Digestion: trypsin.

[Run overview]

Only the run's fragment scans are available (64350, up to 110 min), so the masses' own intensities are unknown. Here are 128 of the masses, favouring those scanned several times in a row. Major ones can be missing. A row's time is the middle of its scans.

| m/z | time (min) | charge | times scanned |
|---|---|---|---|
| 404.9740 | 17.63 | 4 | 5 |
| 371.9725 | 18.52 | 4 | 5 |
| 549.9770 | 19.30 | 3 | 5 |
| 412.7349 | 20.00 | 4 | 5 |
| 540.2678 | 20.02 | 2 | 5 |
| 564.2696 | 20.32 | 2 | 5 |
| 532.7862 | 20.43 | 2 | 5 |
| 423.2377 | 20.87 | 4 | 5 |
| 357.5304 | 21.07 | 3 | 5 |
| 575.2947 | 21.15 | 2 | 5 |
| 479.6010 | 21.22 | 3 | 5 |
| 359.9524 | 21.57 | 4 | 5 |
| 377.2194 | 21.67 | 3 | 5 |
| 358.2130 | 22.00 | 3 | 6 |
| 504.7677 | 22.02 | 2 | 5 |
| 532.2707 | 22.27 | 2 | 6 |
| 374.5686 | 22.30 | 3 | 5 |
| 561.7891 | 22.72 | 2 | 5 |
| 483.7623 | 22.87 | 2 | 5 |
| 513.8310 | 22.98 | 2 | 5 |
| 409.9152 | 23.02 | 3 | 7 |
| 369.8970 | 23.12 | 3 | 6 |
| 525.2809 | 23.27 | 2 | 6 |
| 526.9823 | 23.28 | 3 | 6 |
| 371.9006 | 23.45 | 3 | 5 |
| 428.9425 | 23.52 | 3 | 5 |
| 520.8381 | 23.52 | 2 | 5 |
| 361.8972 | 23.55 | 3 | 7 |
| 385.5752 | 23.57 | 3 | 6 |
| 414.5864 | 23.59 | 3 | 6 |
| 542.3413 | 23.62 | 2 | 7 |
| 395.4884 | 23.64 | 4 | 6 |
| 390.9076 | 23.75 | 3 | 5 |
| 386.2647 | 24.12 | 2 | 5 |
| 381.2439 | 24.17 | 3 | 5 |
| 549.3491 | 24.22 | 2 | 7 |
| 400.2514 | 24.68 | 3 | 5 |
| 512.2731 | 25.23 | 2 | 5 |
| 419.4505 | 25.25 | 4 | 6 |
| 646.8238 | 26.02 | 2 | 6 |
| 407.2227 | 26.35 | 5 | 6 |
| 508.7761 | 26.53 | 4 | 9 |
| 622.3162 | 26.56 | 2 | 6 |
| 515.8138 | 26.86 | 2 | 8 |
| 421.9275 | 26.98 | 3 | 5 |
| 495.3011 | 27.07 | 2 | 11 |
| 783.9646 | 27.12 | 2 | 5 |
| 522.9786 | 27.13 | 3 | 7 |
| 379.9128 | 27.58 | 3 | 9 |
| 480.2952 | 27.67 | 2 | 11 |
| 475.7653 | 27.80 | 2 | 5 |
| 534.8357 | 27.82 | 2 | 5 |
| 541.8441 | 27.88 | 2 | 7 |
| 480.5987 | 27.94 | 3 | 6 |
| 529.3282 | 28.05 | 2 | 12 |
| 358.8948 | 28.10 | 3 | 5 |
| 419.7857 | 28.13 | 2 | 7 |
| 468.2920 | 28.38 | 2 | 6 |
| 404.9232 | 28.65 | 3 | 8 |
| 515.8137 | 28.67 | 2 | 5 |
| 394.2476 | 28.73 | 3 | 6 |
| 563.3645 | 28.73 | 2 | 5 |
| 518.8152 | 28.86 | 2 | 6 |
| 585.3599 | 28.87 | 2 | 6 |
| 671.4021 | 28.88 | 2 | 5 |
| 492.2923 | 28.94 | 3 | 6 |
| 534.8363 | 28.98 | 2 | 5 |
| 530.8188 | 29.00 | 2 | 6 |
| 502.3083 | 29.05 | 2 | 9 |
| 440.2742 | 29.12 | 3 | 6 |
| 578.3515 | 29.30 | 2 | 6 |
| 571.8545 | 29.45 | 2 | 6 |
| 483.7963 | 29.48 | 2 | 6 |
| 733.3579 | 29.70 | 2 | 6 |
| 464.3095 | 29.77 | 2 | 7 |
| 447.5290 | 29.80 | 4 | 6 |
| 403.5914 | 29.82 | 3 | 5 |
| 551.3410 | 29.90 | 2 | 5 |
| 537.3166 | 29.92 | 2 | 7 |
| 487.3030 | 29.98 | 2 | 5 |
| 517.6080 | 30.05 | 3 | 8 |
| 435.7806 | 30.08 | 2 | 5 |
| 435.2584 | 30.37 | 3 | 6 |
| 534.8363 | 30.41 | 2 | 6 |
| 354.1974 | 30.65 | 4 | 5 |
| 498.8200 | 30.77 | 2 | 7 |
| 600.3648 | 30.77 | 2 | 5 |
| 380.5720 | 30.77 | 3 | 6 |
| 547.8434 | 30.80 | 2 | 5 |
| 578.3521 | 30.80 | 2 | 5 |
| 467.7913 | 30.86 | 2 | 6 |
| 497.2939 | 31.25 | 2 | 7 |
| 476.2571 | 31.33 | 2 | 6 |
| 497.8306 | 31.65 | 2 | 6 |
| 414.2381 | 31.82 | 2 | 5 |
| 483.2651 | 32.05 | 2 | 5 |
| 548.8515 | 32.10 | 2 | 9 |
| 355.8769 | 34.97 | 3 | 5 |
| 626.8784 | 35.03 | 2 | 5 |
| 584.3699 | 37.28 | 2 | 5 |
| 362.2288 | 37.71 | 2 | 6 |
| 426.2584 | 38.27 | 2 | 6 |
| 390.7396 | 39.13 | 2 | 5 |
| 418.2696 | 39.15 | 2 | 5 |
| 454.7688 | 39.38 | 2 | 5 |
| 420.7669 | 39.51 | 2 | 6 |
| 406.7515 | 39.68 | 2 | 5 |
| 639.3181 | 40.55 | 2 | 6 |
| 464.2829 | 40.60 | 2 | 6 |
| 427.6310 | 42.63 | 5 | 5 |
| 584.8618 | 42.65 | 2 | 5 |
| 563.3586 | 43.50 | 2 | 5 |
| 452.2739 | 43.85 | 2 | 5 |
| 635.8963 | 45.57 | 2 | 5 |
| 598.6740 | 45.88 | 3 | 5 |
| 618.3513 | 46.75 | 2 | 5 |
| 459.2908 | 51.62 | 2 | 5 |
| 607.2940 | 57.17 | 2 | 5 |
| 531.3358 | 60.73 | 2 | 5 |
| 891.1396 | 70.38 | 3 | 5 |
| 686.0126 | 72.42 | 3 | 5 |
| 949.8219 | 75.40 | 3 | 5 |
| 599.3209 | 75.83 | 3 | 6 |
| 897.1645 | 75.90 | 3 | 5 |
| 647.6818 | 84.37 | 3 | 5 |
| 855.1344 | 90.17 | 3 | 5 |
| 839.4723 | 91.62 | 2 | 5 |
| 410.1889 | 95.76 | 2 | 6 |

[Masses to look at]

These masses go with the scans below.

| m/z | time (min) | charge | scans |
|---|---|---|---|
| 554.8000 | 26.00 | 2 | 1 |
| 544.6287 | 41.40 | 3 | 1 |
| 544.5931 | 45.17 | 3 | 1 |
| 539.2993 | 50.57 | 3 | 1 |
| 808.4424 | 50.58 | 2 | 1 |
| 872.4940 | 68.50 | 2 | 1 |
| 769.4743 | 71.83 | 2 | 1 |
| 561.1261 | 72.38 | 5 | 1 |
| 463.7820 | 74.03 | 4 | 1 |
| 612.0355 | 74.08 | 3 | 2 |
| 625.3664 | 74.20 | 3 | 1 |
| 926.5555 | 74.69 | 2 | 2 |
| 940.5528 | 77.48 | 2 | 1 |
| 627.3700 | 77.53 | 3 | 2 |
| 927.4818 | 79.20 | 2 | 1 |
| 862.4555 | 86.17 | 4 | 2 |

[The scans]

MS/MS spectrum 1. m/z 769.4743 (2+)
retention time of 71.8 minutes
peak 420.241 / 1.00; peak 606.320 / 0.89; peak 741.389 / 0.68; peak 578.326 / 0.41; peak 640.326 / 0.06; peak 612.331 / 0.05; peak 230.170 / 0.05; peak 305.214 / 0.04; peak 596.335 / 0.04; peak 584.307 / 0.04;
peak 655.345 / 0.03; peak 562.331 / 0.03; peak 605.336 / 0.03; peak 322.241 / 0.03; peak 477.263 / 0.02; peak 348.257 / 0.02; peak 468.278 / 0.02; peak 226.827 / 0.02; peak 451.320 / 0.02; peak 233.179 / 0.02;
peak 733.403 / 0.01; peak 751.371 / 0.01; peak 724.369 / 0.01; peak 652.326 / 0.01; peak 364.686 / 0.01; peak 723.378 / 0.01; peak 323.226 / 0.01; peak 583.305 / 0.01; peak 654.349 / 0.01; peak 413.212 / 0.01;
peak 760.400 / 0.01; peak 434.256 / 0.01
Sequence: [TMTpro]-EIADQLLK[TMTpro]
Confidence: about even, 45%
Other candidates: [TMTpro]-EIADQILK[TMTpro] - about even, 45%
Labelled peaks, assuming the first:
451.320  y_1
434.256  b_1
733.403  b_4
305.214  intact tag

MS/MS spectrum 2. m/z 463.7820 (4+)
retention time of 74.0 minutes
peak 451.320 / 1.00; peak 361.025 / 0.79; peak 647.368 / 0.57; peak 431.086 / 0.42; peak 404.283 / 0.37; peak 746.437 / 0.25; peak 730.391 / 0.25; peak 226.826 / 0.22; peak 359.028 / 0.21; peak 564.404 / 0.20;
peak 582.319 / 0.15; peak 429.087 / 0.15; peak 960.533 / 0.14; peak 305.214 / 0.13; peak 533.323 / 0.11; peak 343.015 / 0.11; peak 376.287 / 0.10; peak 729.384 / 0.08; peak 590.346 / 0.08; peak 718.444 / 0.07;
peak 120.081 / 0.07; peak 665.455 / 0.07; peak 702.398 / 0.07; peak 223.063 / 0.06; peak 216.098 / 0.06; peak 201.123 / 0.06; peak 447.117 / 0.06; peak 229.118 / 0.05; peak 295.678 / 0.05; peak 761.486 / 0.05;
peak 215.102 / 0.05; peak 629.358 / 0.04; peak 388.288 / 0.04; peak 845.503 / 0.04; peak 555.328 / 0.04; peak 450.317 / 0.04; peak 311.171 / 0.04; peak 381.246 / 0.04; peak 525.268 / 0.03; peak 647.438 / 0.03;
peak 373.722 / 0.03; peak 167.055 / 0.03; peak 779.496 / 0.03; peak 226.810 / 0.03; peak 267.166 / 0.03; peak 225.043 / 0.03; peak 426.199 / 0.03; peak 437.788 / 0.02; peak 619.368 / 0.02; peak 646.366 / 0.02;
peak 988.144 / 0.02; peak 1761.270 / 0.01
Sequence: [TMTpro]-VEGGVVDLNTLK[TMTpro]
Confidence: almost certain, 99%
Labelled peaks:
451.320  y_1
564.404  y_2
665.455  y_3
779.496  y_4
404.283  b_1
533.323  b_2
590.346  b_3
647.368  b_4
746.437  b_5
845.503  b_6
960.533  b_7
647.438  y_3-H2O
761.486  y_4-H2O
381.246  y_4-H2O^2
437.788  y_5-H2O^2
629.358  b_4-H2O
376.287  a_1
718.444  a_5
201.123  int(DL-CO)
215.102  int(VD)
216.098  int(NT)
229.118  int(DL)
305.214  intact tag

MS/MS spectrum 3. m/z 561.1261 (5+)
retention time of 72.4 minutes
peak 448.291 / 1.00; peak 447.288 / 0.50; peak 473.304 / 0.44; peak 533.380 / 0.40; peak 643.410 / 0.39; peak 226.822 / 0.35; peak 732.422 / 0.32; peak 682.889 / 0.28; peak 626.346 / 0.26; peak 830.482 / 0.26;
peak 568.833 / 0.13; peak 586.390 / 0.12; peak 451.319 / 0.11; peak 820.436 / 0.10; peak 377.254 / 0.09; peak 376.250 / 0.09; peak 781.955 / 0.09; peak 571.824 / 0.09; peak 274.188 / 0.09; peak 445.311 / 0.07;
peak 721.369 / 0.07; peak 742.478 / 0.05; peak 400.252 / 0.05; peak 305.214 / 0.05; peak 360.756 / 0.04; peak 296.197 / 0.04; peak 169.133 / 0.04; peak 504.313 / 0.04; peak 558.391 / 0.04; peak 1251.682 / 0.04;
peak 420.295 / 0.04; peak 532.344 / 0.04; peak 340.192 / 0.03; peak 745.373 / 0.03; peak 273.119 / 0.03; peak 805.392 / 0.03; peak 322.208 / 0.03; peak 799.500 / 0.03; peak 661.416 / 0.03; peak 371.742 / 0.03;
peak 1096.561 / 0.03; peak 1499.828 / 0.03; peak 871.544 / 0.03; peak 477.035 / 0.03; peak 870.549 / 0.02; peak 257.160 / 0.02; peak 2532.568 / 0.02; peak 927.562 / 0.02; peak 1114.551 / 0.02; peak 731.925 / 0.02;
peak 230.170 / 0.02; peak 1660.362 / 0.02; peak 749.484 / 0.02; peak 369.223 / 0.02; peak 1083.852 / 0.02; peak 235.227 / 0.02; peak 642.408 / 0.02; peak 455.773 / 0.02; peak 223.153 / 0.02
Sequence: [TMTpro]-PAIGVGAGNTPVVIDETADIK[TMTpro]R
Confidence: almost certain, 99%
Labelled peaks:
360.756  y_3^2
504.313  y_6^2
568.833  y_7^2
1251.682  y_8
626.346  y_8^2
682.889  y_9^2
732.422  y_10^2
781.955  y_11^2
830.482  y_12^2
473.304  b_2
586.390  b_3
643.410  b_4
742.478  b_5
799.500  b_6
927.562  b_8
445.311  a_2
558.391  a_3
273.119  int(GNT)
296.197  int(PVV)
661.416  int(DIK[TMTpro])
305.214  intact tag

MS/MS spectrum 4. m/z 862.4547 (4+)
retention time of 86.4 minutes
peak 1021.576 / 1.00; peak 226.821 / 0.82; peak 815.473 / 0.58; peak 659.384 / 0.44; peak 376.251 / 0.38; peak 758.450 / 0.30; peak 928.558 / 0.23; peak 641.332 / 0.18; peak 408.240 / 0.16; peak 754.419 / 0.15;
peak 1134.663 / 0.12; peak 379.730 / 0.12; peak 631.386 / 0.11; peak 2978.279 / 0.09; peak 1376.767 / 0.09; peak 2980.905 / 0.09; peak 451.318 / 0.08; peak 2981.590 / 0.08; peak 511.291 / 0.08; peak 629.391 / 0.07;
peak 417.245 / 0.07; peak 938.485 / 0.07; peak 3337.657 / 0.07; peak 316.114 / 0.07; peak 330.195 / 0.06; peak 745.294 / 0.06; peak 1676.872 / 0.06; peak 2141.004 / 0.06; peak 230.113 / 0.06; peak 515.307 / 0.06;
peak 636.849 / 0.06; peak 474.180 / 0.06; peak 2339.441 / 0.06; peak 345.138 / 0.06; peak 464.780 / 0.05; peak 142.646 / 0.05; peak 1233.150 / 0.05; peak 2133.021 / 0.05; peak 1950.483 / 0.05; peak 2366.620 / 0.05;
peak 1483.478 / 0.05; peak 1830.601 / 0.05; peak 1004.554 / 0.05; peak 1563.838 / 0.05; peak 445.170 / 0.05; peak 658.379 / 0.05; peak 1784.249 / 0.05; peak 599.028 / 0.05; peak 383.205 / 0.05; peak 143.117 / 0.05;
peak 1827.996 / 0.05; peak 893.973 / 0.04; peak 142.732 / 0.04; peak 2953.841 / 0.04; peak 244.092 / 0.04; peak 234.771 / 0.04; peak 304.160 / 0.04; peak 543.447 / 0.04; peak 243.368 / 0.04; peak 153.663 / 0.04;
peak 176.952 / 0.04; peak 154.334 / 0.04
Sequence: [TMTpro]-APWVGITQDEAVAQNADNQLPGIISHIER
Confidence: almost certain, 99%
Labelled peaks:
304.160  y_2
417.245  y_3
641.332  y_5
754.419  y_6
1021.576  y_9
511.291  y_9^2
1134.663  y_10
1376.767  y_12
1676.872  y_15
938.485  y_17^2
376.251  b_1
659.384  b_3
758.450  b_4
815.473  b_5
928.558  b_6
1004.554  y_9-NH3
631.386  a_3
230.113  int(TQ)
244.092  int(QD)
316.114  int(DEA)
345.138  int(TQD)
383.205  int(PWV)
474.180  int(TQDE)

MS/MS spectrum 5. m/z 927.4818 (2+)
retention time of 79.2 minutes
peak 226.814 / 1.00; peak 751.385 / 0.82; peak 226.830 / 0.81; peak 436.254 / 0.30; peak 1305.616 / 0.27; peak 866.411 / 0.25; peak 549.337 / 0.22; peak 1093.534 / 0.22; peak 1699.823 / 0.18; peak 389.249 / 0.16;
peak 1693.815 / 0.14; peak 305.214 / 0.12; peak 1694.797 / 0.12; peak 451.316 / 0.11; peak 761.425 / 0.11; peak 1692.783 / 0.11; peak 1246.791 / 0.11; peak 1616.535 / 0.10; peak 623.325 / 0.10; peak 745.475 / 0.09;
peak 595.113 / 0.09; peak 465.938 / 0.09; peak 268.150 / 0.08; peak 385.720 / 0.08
Sequence: [TMTpro]-MLPDNIN[Deamidated]QWYVR
Confidence: highly likely, 95%
Labelled peaks:
623.325  y_4
751.385  y_5
866.411  y_6
1093.534  y_8
1305.616  y_10
436.254  b_1
549.337  b_2
305.214  intact tag

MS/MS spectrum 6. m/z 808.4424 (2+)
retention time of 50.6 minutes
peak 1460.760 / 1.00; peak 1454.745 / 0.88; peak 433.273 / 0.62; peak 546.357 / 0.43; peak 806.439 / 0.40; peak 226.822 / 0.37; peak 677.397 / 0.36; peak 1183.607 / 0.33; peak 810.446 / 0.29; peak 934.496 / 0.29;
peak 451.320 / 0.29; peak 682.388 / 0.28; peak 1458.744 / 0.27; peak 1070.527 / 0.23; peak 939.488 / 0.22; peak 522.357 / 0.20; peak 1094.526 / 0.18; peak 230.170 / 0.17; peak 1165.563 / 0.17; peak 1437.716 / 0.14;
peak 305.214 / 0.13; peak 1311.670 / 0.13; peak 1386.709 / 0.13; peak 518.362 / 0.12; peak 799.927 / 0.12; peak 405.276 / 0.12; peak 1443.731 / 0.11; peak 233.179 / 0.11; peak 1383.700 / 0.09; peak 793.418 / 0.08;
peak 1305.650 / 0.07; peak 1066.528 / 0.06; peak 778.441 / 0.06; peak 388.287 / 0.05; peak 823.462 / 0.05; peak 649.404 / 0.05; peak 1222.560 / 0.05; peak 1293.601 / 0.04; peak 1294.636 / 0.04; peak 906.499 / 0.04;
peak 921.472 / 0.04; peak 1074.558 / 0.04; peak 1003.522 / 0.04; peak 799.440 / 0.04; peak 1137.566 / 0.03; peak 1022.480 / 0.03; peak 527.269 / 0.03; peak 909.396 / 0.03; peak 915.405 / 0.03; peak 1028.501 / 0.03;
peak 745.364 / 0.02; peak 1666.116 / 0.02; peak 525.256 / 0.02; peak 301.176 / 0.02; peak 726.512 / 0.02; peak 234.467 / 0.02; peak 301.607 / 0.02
Sequence: [TMTpro]-QLMEQC[Carbamidomethyl]AK[TMTpro]
Confidence: almost certain, 99%
Labelled peaks:
451.320  y_1
522.357  y_2
682.388  y_3
810.446  y_4
939.488  y_5
1070.527  y_6
1183.607  y_7
433.273  b_1
546.357  b_2
677.397  b_3
806.439  b_4
934.496  b_5
1094.526  b_6
1165.563  b_7
793.418  y_4-NH3
921.472  y_5-H2O
405.276  a_1
518.362  a_2
649.404  a_3
778.441  a_4
906.499  a_5
1066.528  a_6
1137.566  a_7
799.440  precursor-H2O^2
799.927  precursor-NH3^2
305.214  intact tag

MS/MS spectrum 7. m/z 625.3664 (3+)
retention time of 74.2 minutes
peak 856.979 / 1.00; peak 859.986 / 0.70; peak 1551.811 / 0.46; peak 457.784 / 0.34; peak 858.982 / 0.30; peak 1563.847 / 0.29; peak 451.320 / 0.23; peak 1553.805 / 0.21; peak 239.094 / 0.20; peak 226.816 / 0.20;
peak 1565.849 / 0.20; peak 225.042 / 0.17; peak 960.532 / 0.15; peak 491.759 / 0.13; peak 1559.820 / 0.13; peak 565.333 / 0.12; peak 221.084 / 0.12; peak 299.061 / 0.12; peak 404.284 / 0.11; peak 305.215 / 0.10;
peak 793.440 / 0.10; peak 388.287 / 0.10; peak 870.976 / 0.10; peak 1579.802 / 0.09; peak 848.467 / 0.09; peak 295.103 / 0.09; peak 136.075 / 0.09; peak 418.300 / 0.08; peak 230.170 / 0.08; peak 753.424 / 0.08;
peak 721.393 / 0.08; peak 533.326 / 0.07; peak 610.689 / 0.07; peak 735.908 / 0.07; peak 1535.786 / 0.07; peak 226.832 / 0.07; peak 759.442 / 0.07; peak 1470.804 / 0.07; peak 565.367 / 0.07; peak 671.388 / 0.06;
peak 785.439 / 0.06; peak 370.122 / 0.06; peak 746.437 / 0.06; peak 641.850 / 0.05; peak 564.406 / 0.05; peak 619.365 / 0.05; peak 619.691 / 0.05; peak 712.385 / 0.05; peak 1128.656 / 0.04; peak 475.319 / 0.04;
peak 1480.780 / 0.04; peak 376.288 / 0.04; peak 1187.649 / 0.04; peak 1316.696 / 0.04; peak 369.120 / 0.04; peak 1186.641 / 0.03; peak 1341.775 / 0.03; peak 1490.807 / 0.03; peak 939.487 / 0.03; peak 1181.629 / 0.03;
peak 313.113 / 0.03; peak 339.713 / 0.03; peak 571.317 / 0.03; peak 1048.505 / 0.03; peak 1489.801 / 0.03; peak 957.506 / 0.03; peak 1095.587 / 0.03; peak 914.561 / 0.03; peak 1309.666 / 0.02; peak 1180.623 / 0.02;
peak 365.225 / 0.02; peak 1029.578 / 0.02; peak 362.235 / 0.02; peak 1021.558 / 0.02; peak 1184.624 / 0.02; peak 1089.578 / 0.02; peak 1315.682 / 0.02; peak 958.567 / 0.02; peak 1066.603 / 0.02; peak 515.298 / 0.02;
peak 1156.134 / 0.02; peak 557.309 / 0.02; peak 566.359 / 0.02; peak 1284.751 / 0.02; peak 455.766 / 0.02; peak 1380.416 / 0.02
Sequence: unassigned

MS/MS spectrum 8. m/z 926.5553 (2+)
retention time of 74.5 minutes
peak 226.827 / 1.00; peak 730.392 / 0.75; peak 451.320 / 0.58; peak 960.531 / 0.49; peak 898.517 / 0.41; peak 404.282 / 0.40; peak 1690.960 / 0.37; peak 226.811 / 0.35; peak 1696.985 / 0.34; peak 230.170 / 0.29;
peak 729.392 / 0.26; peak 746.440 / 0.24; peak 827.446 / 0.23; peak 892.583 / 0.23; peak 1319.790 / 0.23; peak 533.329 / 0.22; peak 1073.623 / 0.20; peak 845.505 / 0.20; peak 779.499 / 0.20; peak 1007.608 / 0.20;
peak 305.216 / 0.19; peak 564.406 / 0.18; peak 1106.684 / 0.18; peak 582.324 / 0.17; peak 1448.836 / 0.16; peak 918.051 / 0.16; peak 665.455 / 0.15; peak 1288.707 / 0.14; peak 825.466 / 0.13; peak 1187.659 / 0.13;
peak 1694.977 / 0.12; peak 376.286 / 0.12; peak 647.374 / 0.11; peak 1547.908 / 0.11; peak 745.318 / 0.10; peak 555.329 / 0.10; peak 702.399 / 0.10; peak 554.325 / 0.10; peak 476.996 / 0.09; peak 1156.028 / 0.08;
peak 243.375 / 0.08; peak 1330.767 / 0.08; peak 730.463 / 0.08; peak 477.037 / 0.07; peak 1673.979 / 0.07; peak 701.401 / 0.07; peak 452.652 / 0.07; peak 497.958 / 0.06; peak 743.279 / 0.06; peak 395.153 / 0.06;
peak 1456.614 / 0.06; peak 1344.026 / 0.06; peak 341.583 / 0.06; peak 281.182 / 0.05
The same neutral mass as scan 2, in a different charge state and at about the same time. Shared peaks include scan 2's b_4, b_5, b_6, b_7, y_1, y_2, y_3 and y_4.
Sequence: [TMTpro]-VEGGVVDLNTLK[TMTpro]
Confidence: almost certain, 99%
Labelled peaks:
451.320  y_1
564.406  y_2
665.455  y_3
779.499  y_4
892.583  y_5
1007.608  y_6
1106.684  y_7
1319.790  y_10
1448.836  y_11
404.282  b_1
533.329  b_2
647.374  b_4
746.440  b_5
845.505  b_6
960.531  b_7
1073.623  b_8
1187.659  b_9
1288.707  b_10
376.286  a_1
918.051  precursor-NH3^2
305.216  intact tag

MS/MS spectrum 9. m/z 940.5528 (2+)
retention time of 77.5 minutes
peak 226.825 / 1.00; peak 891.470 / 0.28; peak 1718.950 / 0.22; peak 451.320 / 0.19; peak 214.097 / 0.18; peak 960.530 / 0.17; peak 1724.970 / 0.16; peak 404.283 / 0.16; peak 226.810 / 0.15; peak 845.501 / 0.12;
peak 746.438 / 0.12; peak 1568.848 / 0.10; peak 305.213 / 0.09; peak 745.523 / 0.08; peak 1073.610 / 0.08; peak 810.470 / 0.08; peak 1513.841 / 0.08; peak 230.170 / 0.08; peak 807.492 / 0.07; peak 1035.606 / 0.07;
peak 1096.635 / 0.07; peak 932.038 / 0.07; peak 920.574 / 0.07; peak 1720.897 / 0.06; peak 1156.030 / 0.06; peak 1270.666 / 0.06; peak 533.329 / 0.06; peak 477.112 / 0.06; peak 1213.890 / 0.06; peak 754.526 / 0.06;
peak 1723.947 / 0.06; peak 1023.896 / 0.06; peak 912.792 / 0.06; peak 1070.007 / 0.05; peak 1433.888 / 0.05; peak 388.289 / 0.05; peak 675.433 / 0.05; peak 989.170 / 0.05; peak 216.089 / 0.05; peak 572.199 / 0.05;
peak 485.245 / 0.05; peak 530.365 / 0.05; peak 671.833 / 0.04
Compared with scan 2, this peptide measures about 27.99 Da heavier. The peaks in common include that scan's b_1, b_2, b_5, b_6, b_7 and y_1. Shifted by that mass: scan 2's y_4 to 807.492.
Sequence: [TMTpro]-VEGGVVDLNT[Formyl]LK[TMTpro]
Confidence: highly likely, 85%
Labelled peaks:
451.320  y_1
807.492  y_4
920.574  y_5
1035.606  y_6
404.283  b_1
533.329  b_2
746.438  b_5
845.501  b_6
960.530  b_7
1073.610  b_8
675.433  y_3-H2O
932.038  precursor-NH3^2
305.213  intact tag

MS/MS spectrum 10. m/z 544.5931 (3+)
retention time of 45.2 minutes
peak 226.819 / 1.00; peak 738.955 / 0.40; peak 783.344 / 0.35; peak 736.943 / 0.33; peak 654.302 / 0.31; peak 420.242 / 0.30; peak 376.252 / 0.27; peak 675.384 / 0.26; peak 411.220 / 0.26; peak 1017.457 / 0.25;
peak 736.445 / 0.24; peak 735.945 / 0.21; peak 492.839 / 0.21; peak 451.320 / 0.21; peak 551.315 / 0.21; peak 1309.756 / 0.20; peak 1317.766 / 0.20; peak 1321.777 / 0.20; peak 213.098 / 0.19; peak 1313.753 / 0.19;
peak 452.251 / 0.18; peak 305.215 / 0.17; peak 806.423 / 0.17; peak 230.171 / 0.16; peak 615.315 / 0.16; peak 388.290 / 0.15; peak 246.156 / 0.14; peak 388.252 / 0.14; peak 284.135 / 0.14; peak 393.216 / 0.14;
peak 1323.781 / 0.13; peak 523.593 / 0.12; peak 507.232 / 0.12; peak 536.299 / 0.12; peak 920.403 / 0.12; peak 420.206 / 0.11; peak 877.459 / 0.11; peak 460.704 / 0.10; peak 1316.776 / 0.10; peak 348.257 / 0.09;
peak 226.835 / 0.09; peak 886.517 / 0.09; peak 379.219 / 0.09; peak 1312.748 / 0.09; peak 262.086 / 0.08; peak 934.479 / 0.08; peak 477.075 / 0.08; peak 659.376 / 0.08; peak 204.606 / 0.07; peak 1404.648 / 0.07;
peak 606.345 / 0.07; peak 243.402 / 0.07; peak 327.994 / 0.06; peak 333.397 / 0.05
Sequence: [TMTpro]-M[Oxidation]YPHEFSGGMR
Confidence: almost certain, 99%
Labelled peaks:
420.206  y_4
507.232  y_5
654.302  y_6
783.344  y_7
920.403  y_8
460.704  y_8^2
1017.457  y_9
452.251  b_1
615.315  b_2
551.315  b_2-CH4SO
305.215  intact tag

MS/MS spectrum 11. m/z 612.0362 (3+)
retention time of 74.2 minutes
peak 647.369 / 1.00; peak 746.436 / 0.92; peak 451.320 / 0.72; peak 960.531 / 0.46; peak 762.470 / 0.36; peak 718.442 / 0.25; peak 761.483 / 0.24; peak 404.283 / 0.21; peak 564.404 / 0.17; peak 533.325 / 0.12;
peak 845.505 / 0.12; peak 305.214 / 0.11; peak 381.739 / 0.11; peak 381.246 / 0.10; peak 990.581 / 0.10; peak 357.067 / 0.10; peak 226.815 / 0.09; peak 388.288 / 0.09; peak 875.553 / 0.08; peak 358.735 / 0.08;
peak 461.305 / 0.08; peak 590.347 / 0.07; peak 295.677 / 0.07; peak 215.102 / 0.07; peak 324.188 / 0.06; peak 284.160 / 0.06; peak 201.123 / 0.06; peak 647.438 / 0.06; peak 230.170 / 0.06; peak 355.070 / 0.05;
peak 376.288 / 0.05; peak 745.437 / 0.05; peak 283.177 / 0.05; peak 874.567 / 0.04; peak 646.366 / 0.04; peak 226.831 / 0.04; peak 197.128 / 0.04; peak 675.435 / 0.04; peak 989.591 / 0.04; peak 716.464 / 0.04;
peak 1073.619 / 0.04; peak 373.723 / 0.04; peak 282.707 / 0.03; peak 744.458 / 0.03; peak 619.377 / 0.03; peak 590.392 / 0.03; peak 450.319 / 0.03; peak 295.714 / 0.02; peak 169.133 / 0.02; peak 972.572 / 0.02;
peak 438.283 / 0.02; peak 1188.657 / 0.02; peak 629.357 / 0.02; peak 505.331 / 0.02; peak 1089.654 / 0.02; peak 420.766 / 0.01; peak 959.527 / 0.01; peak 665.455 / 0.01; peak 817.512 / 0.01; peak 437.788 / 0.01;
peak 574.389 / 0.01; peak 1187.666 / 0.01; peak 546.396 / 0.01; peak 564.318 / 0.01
Compared with scan 8, the neutral mass is about 18.01 Da lighter. Recurring here: scan 8's b_4, b_5, b_6, b_7, b_8, b_9, y_1 and y_2. Moved by the same mass: scan 8's y_3 to 647.438, y_4 to 761.483, y_5 to 874.567, y_6 to 989.591.
Sequence: [TMTpro]-VEGGVVDLNT[Dehydrated]LK[TMTpro]
Confidence: highly likely, 90%
Labelled peaks:
451.320  y_1
564.404  y_2
282.707  y_2^2
647.438  y_3
761.483  y_4
381.246  y_4^2
874.567  y_5
437.788  y_5^2
989.591  y_6
404.283  b_1
533.325  b_2
590.347  b_3
647.369  b_4
746.436  b_5
845.505  b_6
960.531  b_7
1073.619  b_8
1187.666  b_9
546.396  y_2-H2O
744.458  y_4-NH3
972.572  y_6-NH3
629.357  b_4-H2O
376.288  a_1
505.331  a_2
619.377  a_4
718.442  a_5
817.512  a_6
169.133  int(T[Dehydrated]L-CO)
197.128  int(T[Dehydrated]L)
215.102  int(VD)
305.214  intact tag

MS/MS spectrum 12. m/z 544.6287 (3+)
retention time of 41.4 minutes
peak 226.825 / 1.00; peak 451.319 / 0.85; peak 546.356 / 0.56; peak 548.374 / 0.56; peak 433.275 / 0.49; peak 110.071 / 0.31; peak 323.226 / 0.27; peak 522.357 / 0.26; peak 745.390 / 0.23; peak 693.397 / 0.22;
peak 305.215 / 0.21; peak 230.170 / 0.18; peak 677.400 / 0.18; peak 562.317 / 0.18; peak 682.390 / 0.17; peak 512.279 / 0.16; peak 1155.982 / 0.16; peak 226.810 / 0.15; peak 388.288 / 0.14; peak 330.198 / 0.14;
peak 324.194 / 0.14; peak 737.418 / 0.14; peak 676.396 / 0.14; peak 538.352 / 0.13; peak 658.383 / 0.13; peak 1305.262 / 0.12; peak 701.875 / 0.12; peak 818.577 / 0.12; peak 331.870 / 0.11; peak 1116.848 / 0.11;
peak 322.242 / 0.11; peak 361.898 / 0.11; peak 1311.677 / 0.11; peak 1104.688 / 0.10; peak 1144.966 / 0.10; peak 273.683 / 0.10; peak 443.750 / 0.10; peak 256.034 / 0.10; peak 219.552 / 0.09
Relative to scan 6, the neutral mass is about 15.99 Da heavier. The peaks in common include scan 6's b_1, b_2, y_1, y_2 and y_3. Moved by the same mass: scan 6's b_3 to 693.397.
Sequence: [TMTpro]-QLM[Oxidation]EQC[Carbamidomethyl]AK[TMTpro]
Confidence: almost certain, 99%
Labelled peaks:
451.319  y_1
522.357  y_2
682.390  y_3
433.275  b_1
546.356  b_2
693.397  b_3
305.215  intact tag

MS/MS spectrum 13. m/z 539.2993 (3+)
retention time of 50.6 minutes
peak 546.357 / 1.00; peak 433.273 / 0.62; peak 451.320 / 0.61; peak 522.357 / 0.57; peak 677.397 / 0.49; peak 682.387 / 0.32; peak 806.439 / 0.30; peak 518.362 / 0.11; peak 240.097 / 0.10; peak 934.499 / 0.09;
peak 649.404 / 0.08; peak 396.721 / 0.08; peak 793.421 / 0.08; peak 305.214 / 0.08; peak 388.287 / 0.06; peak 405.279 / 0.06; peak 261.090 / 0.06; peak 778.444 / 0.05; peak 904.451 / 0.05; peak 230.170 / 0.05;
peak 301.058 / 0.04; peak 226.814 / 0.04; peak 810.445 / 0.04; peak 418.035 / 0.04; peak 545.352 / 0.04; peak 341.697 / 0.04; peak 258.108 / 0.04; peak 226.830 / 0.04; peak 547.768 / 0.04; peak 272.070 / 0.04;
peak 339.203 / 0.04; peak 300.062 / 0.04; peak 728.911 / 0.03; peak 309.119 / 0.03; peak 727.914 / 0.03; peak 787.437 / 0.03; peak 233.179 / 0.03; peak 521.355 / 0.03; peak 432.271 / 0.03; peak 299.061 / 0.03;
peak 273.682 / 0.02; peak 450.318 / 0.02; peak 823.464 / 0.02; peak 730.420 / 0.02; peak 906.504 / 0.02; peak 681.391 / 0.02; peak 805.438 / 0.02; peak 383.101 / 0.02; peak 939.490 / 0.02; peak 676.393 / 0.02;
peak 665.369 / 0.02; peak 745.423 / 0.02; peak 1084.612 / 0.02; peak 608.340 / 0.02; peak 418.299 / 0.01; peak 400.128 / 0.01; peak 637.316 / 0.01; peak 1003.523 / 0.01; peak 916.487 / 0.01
Same neutral mass as scan 6, at another charge and at about the same time. The peaks in common include scan 6's b_3, b_4, b_5, y_1, y_2, y_3, y_4 and y_5.
Sequence: [TMTpro]-QLMEQC[Carbamidomethyl]AK[TMTpro]
Confidence: almost certain, 99%
Labelled peaks:
451.320  y_1
522.357  y_2
682.387  y_3
341.697  y_3^2
810.445  y_4
939.490  y_5
433.273  b_1
546.357  b_2
677.397  b_3
806.439  b_4
934.499  b_5
793.421  y_4-NH3
916.487  b_5-H2O
405.279  a_1
518.362  a_2
649.404  a_3
778.444  a_4
906.504  a_5
240.097  int(EQ-H2O)
258.108  int(EQ)
261.090  int(ME)
305.214  intact tag

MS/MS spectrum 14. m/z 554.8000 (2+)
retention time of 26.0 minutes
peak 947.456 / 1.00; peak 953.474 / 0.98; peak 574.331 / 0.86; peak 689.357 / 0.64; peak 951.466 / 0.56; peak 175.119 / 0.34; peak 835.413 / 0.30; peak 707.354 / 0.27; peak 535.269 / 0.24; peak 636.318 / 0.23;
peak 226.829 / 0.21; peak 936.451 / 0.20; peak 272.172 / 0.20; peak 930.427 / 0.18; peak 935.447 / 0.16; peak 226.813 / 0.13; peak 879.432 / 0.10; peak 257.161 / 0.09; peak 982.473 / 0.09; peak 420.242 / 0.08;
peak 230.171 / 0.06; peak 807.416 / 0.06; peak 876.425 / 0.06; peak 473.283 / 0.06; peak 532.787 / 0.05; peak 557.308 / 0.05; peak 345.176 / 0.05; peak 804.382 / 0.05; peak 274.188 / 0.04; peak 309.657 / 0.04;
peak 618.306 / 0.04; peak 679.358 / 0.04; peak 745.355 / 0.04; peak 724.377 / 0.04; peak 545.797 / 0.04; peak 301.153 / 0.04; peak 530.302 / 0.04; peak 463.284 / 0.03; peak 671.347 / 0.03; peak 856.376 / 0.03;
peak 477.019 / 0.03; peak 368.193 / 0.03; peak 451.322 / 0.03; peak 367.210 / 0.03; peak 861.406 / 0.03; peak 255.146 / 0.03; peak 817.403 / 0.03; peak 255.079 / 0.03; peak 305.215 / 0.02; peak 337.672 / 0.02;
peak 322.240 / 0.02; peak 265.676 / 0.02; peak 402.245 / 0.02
Sequence: [TMTpro]-DDTAQVR
Confidence: almost certain, 99%
Labelled peaks:
175.119  y_1
274.188  y_2
402.245  y_3
473.283  y_4
574.331  y_5
689.357  y_6
420.242  b_1
535.269  b_2
636.318  b_3
707.354  b_4
835.413  b_5
257.161  y_2-NH3
557.308  y_5-NH3
671.347  y_6-H2O
618.306  b_3-H2O
817.403  b_5-H2O
679.358  a_4
807.416  a_5
545.797  precursor-H2O^2
301.153  int(TAQ)
305.215  intact tag

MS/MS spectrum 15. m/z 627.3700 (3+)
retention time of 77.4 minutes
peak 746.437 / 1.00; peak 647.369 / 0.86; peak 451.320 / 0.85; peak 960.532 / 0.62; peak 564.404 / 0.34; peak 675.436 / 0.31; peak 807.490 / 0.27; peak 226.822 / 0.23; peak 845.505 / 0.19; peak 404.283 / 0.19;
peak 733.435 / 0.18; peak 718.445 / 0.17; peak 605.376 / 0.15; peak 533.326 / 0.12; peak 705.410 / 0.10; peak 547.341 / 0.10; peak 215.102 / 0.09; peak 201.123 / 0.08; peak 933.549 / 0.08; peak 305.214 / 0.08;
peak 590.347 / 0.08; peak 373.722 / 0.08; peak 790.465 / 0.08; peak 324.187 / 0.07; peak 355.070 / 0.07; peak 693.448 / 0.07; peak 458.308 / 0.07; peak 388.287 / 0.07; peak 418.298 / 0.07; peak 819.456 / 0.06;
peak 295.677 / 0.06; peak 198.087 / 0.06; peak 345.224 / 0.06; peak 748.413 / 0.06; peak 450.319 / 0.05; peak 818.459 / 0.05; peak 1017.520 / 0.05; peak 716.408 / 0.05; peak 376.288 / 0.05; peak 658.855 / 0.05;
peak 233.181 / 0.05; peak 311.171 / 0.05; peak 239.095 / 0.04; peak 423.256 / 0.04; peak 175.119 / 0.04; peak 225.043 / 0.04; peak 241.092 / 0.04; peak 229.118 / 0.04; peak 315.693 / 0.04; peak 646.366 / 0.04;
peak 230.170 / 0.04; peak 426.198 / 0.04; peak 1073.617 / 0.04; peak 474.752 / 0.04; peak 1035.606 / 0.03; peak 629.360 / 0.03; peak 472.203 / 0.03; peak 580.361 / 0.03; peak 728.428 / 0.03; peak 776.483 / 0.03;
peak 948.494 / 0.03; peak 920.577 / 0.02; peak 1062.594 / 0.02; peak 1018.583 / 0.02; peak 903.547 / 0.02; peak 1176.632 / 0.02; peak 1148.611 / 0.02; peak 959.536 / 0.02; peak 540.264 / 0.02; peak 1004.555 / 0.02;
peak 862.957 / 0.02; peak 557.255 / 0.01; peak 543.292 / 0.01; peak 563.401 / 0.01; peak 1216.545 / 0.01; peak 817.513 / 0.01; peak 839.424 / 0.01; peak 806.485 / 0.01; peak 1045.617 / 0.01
The same neutral mass as scan 9, in a different charge state and at about the same time. The peaks in common include scan 9's b_5, b_6, b_7, b_8, y_1, y_4, y_5 and y_6.
Sequence: [TMTpro]-VEGGVVDLNT[Formyl]LK[TMTpro]
Confidence: highly likely, 90%
Labelled peaks:
451.320  y_1
564.404  y_2
693.448  y_3
807.490  y_4
920.577  y_5
1035.606  y_6
404.283  b_1
533.326  b_2
590.347  b_3
647.369  b_4
746.437  b_5
845.505  b_6
960.532  b_7
1073.617  b_8
675.436  y_3-H2O
790.465  y_4-NH3
903.547  y_5-NH3
1018.583  y_6-NH3
629.360  b_4-H2O
728.428  b_5-H2O
376.288  a_1
718.445  a_5
817.513  a_6
1045.617  a_8
201.123  int(DL-CO)
215.102  int(VD)
229.118  int(DL)
472.203  int(DLNT[Formyl])
305.214  intact tag

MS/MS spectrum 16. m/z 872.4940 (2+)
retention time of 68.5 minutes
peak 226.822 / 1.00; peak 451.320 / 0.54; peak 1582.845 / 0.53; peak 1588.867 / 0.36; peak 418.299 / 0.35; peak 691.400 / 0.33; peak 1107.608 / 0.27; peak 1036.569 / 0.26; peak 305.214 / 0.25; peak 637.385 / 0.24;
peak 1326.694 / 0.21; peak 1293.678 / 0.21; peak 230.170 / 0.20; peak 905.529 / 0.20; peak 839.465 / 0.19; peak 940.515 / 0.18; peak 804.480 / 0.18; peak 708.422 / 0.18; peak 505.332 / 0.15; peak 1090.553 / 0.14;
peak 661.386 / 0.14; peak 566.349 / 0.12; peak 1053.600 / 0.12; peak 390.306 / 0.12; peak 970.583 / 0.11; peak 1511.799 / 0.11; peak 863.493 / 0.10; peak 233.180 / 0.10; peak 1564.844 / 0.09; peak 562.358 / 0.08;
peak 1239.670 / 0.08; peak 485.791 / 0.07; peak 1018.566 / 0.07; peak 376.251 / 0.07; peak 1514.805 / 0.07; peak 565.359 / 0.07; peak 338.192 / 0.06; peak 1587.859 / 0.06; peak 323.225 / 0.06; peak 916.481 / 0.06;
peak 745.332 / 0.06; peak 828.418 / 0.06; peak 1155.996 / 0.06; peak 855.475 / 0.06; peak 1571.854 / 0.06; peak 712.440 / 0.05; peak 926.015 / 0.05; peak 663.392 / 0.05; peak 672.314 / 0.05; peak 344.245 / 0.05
Sequence: [TMTpro]-LSGELTMAADK[TMTpro]
Confidence: almost certain, 99%
Labelled peaks:
451.320  y_1
566.349  y_2
637.385  y_3
708.422  y_4
839.465  y_5
940.515  y_6
1053.600  y_7
1239.670  y_9
1326.694  y_10
418.299  b_1
505.332  b_2
562.358  b_3
691.400  b_4
804.480  b_5
905.529  b_6
1036.569  b_7
1107.608  b_8
1293.678  b_10
1018.566  b_7-H2O
390.306  a_1
863.493  precursor-H2O^2
305.214  intact tag

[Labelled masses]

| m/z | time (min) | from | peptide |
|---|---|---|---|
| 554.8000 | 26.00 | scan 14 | [TMTpro]-DDTAQVR |
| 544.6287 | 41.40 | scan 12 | [TMTpro]-QLM[Oxidation]EQC[Carbamidomethyl]AK[TMTpro] |
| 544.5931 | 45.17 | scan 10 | [TMTpro]-M[Oxidation]YPHEFSGGMR |
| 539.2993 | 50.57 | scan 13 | [TMTpro]-QLMEQC[Carbamidomethyl]AK[TMTpro] |
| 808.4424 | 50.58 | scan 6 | [TMTpro]-QLMEQC[Carbamidomethyl]AK[TMTpro] |
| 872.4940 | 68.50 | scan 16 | [TMTpro]-LSGELTMAADK[TMTpro] |
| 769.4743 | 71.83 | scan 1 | [TMTpro]-EIADQLLK[TMTpro] (I or L uncertain) |
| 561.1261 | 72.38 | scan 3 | [TMTpro]-PAIGVGAGNTPVVIDETADIK[TMTpro]R |
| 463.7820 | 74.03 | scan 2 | [TMTpro]-VEGGVVDLNTLK[TMTpro] |
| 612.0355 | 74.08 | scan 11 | [TMTpro]-VEGGVVDLNT[Dehydrated]LK[TMTpro] |
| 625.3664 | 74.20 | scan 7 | unknown |
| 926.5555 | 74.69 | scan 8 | [TMTpro]-VEGGVVDLNTLK[TMTpro] |
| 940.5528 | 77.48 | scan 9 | [TMTpro]-VEGGVVDLNT[Formyl]LK[TMTpro] |
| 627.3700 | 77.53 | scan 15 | [TMTpro]-VEGGVVDLNT[Formyl]LK[TMTpro] |
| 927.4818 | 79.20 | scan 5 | [TMTpro]-MLPDNIN[Deamidated]QWYVR |
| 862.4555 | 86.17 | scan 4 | [TMTpro]-APWVGITQDEAVAQNADNQLPGIISHIER |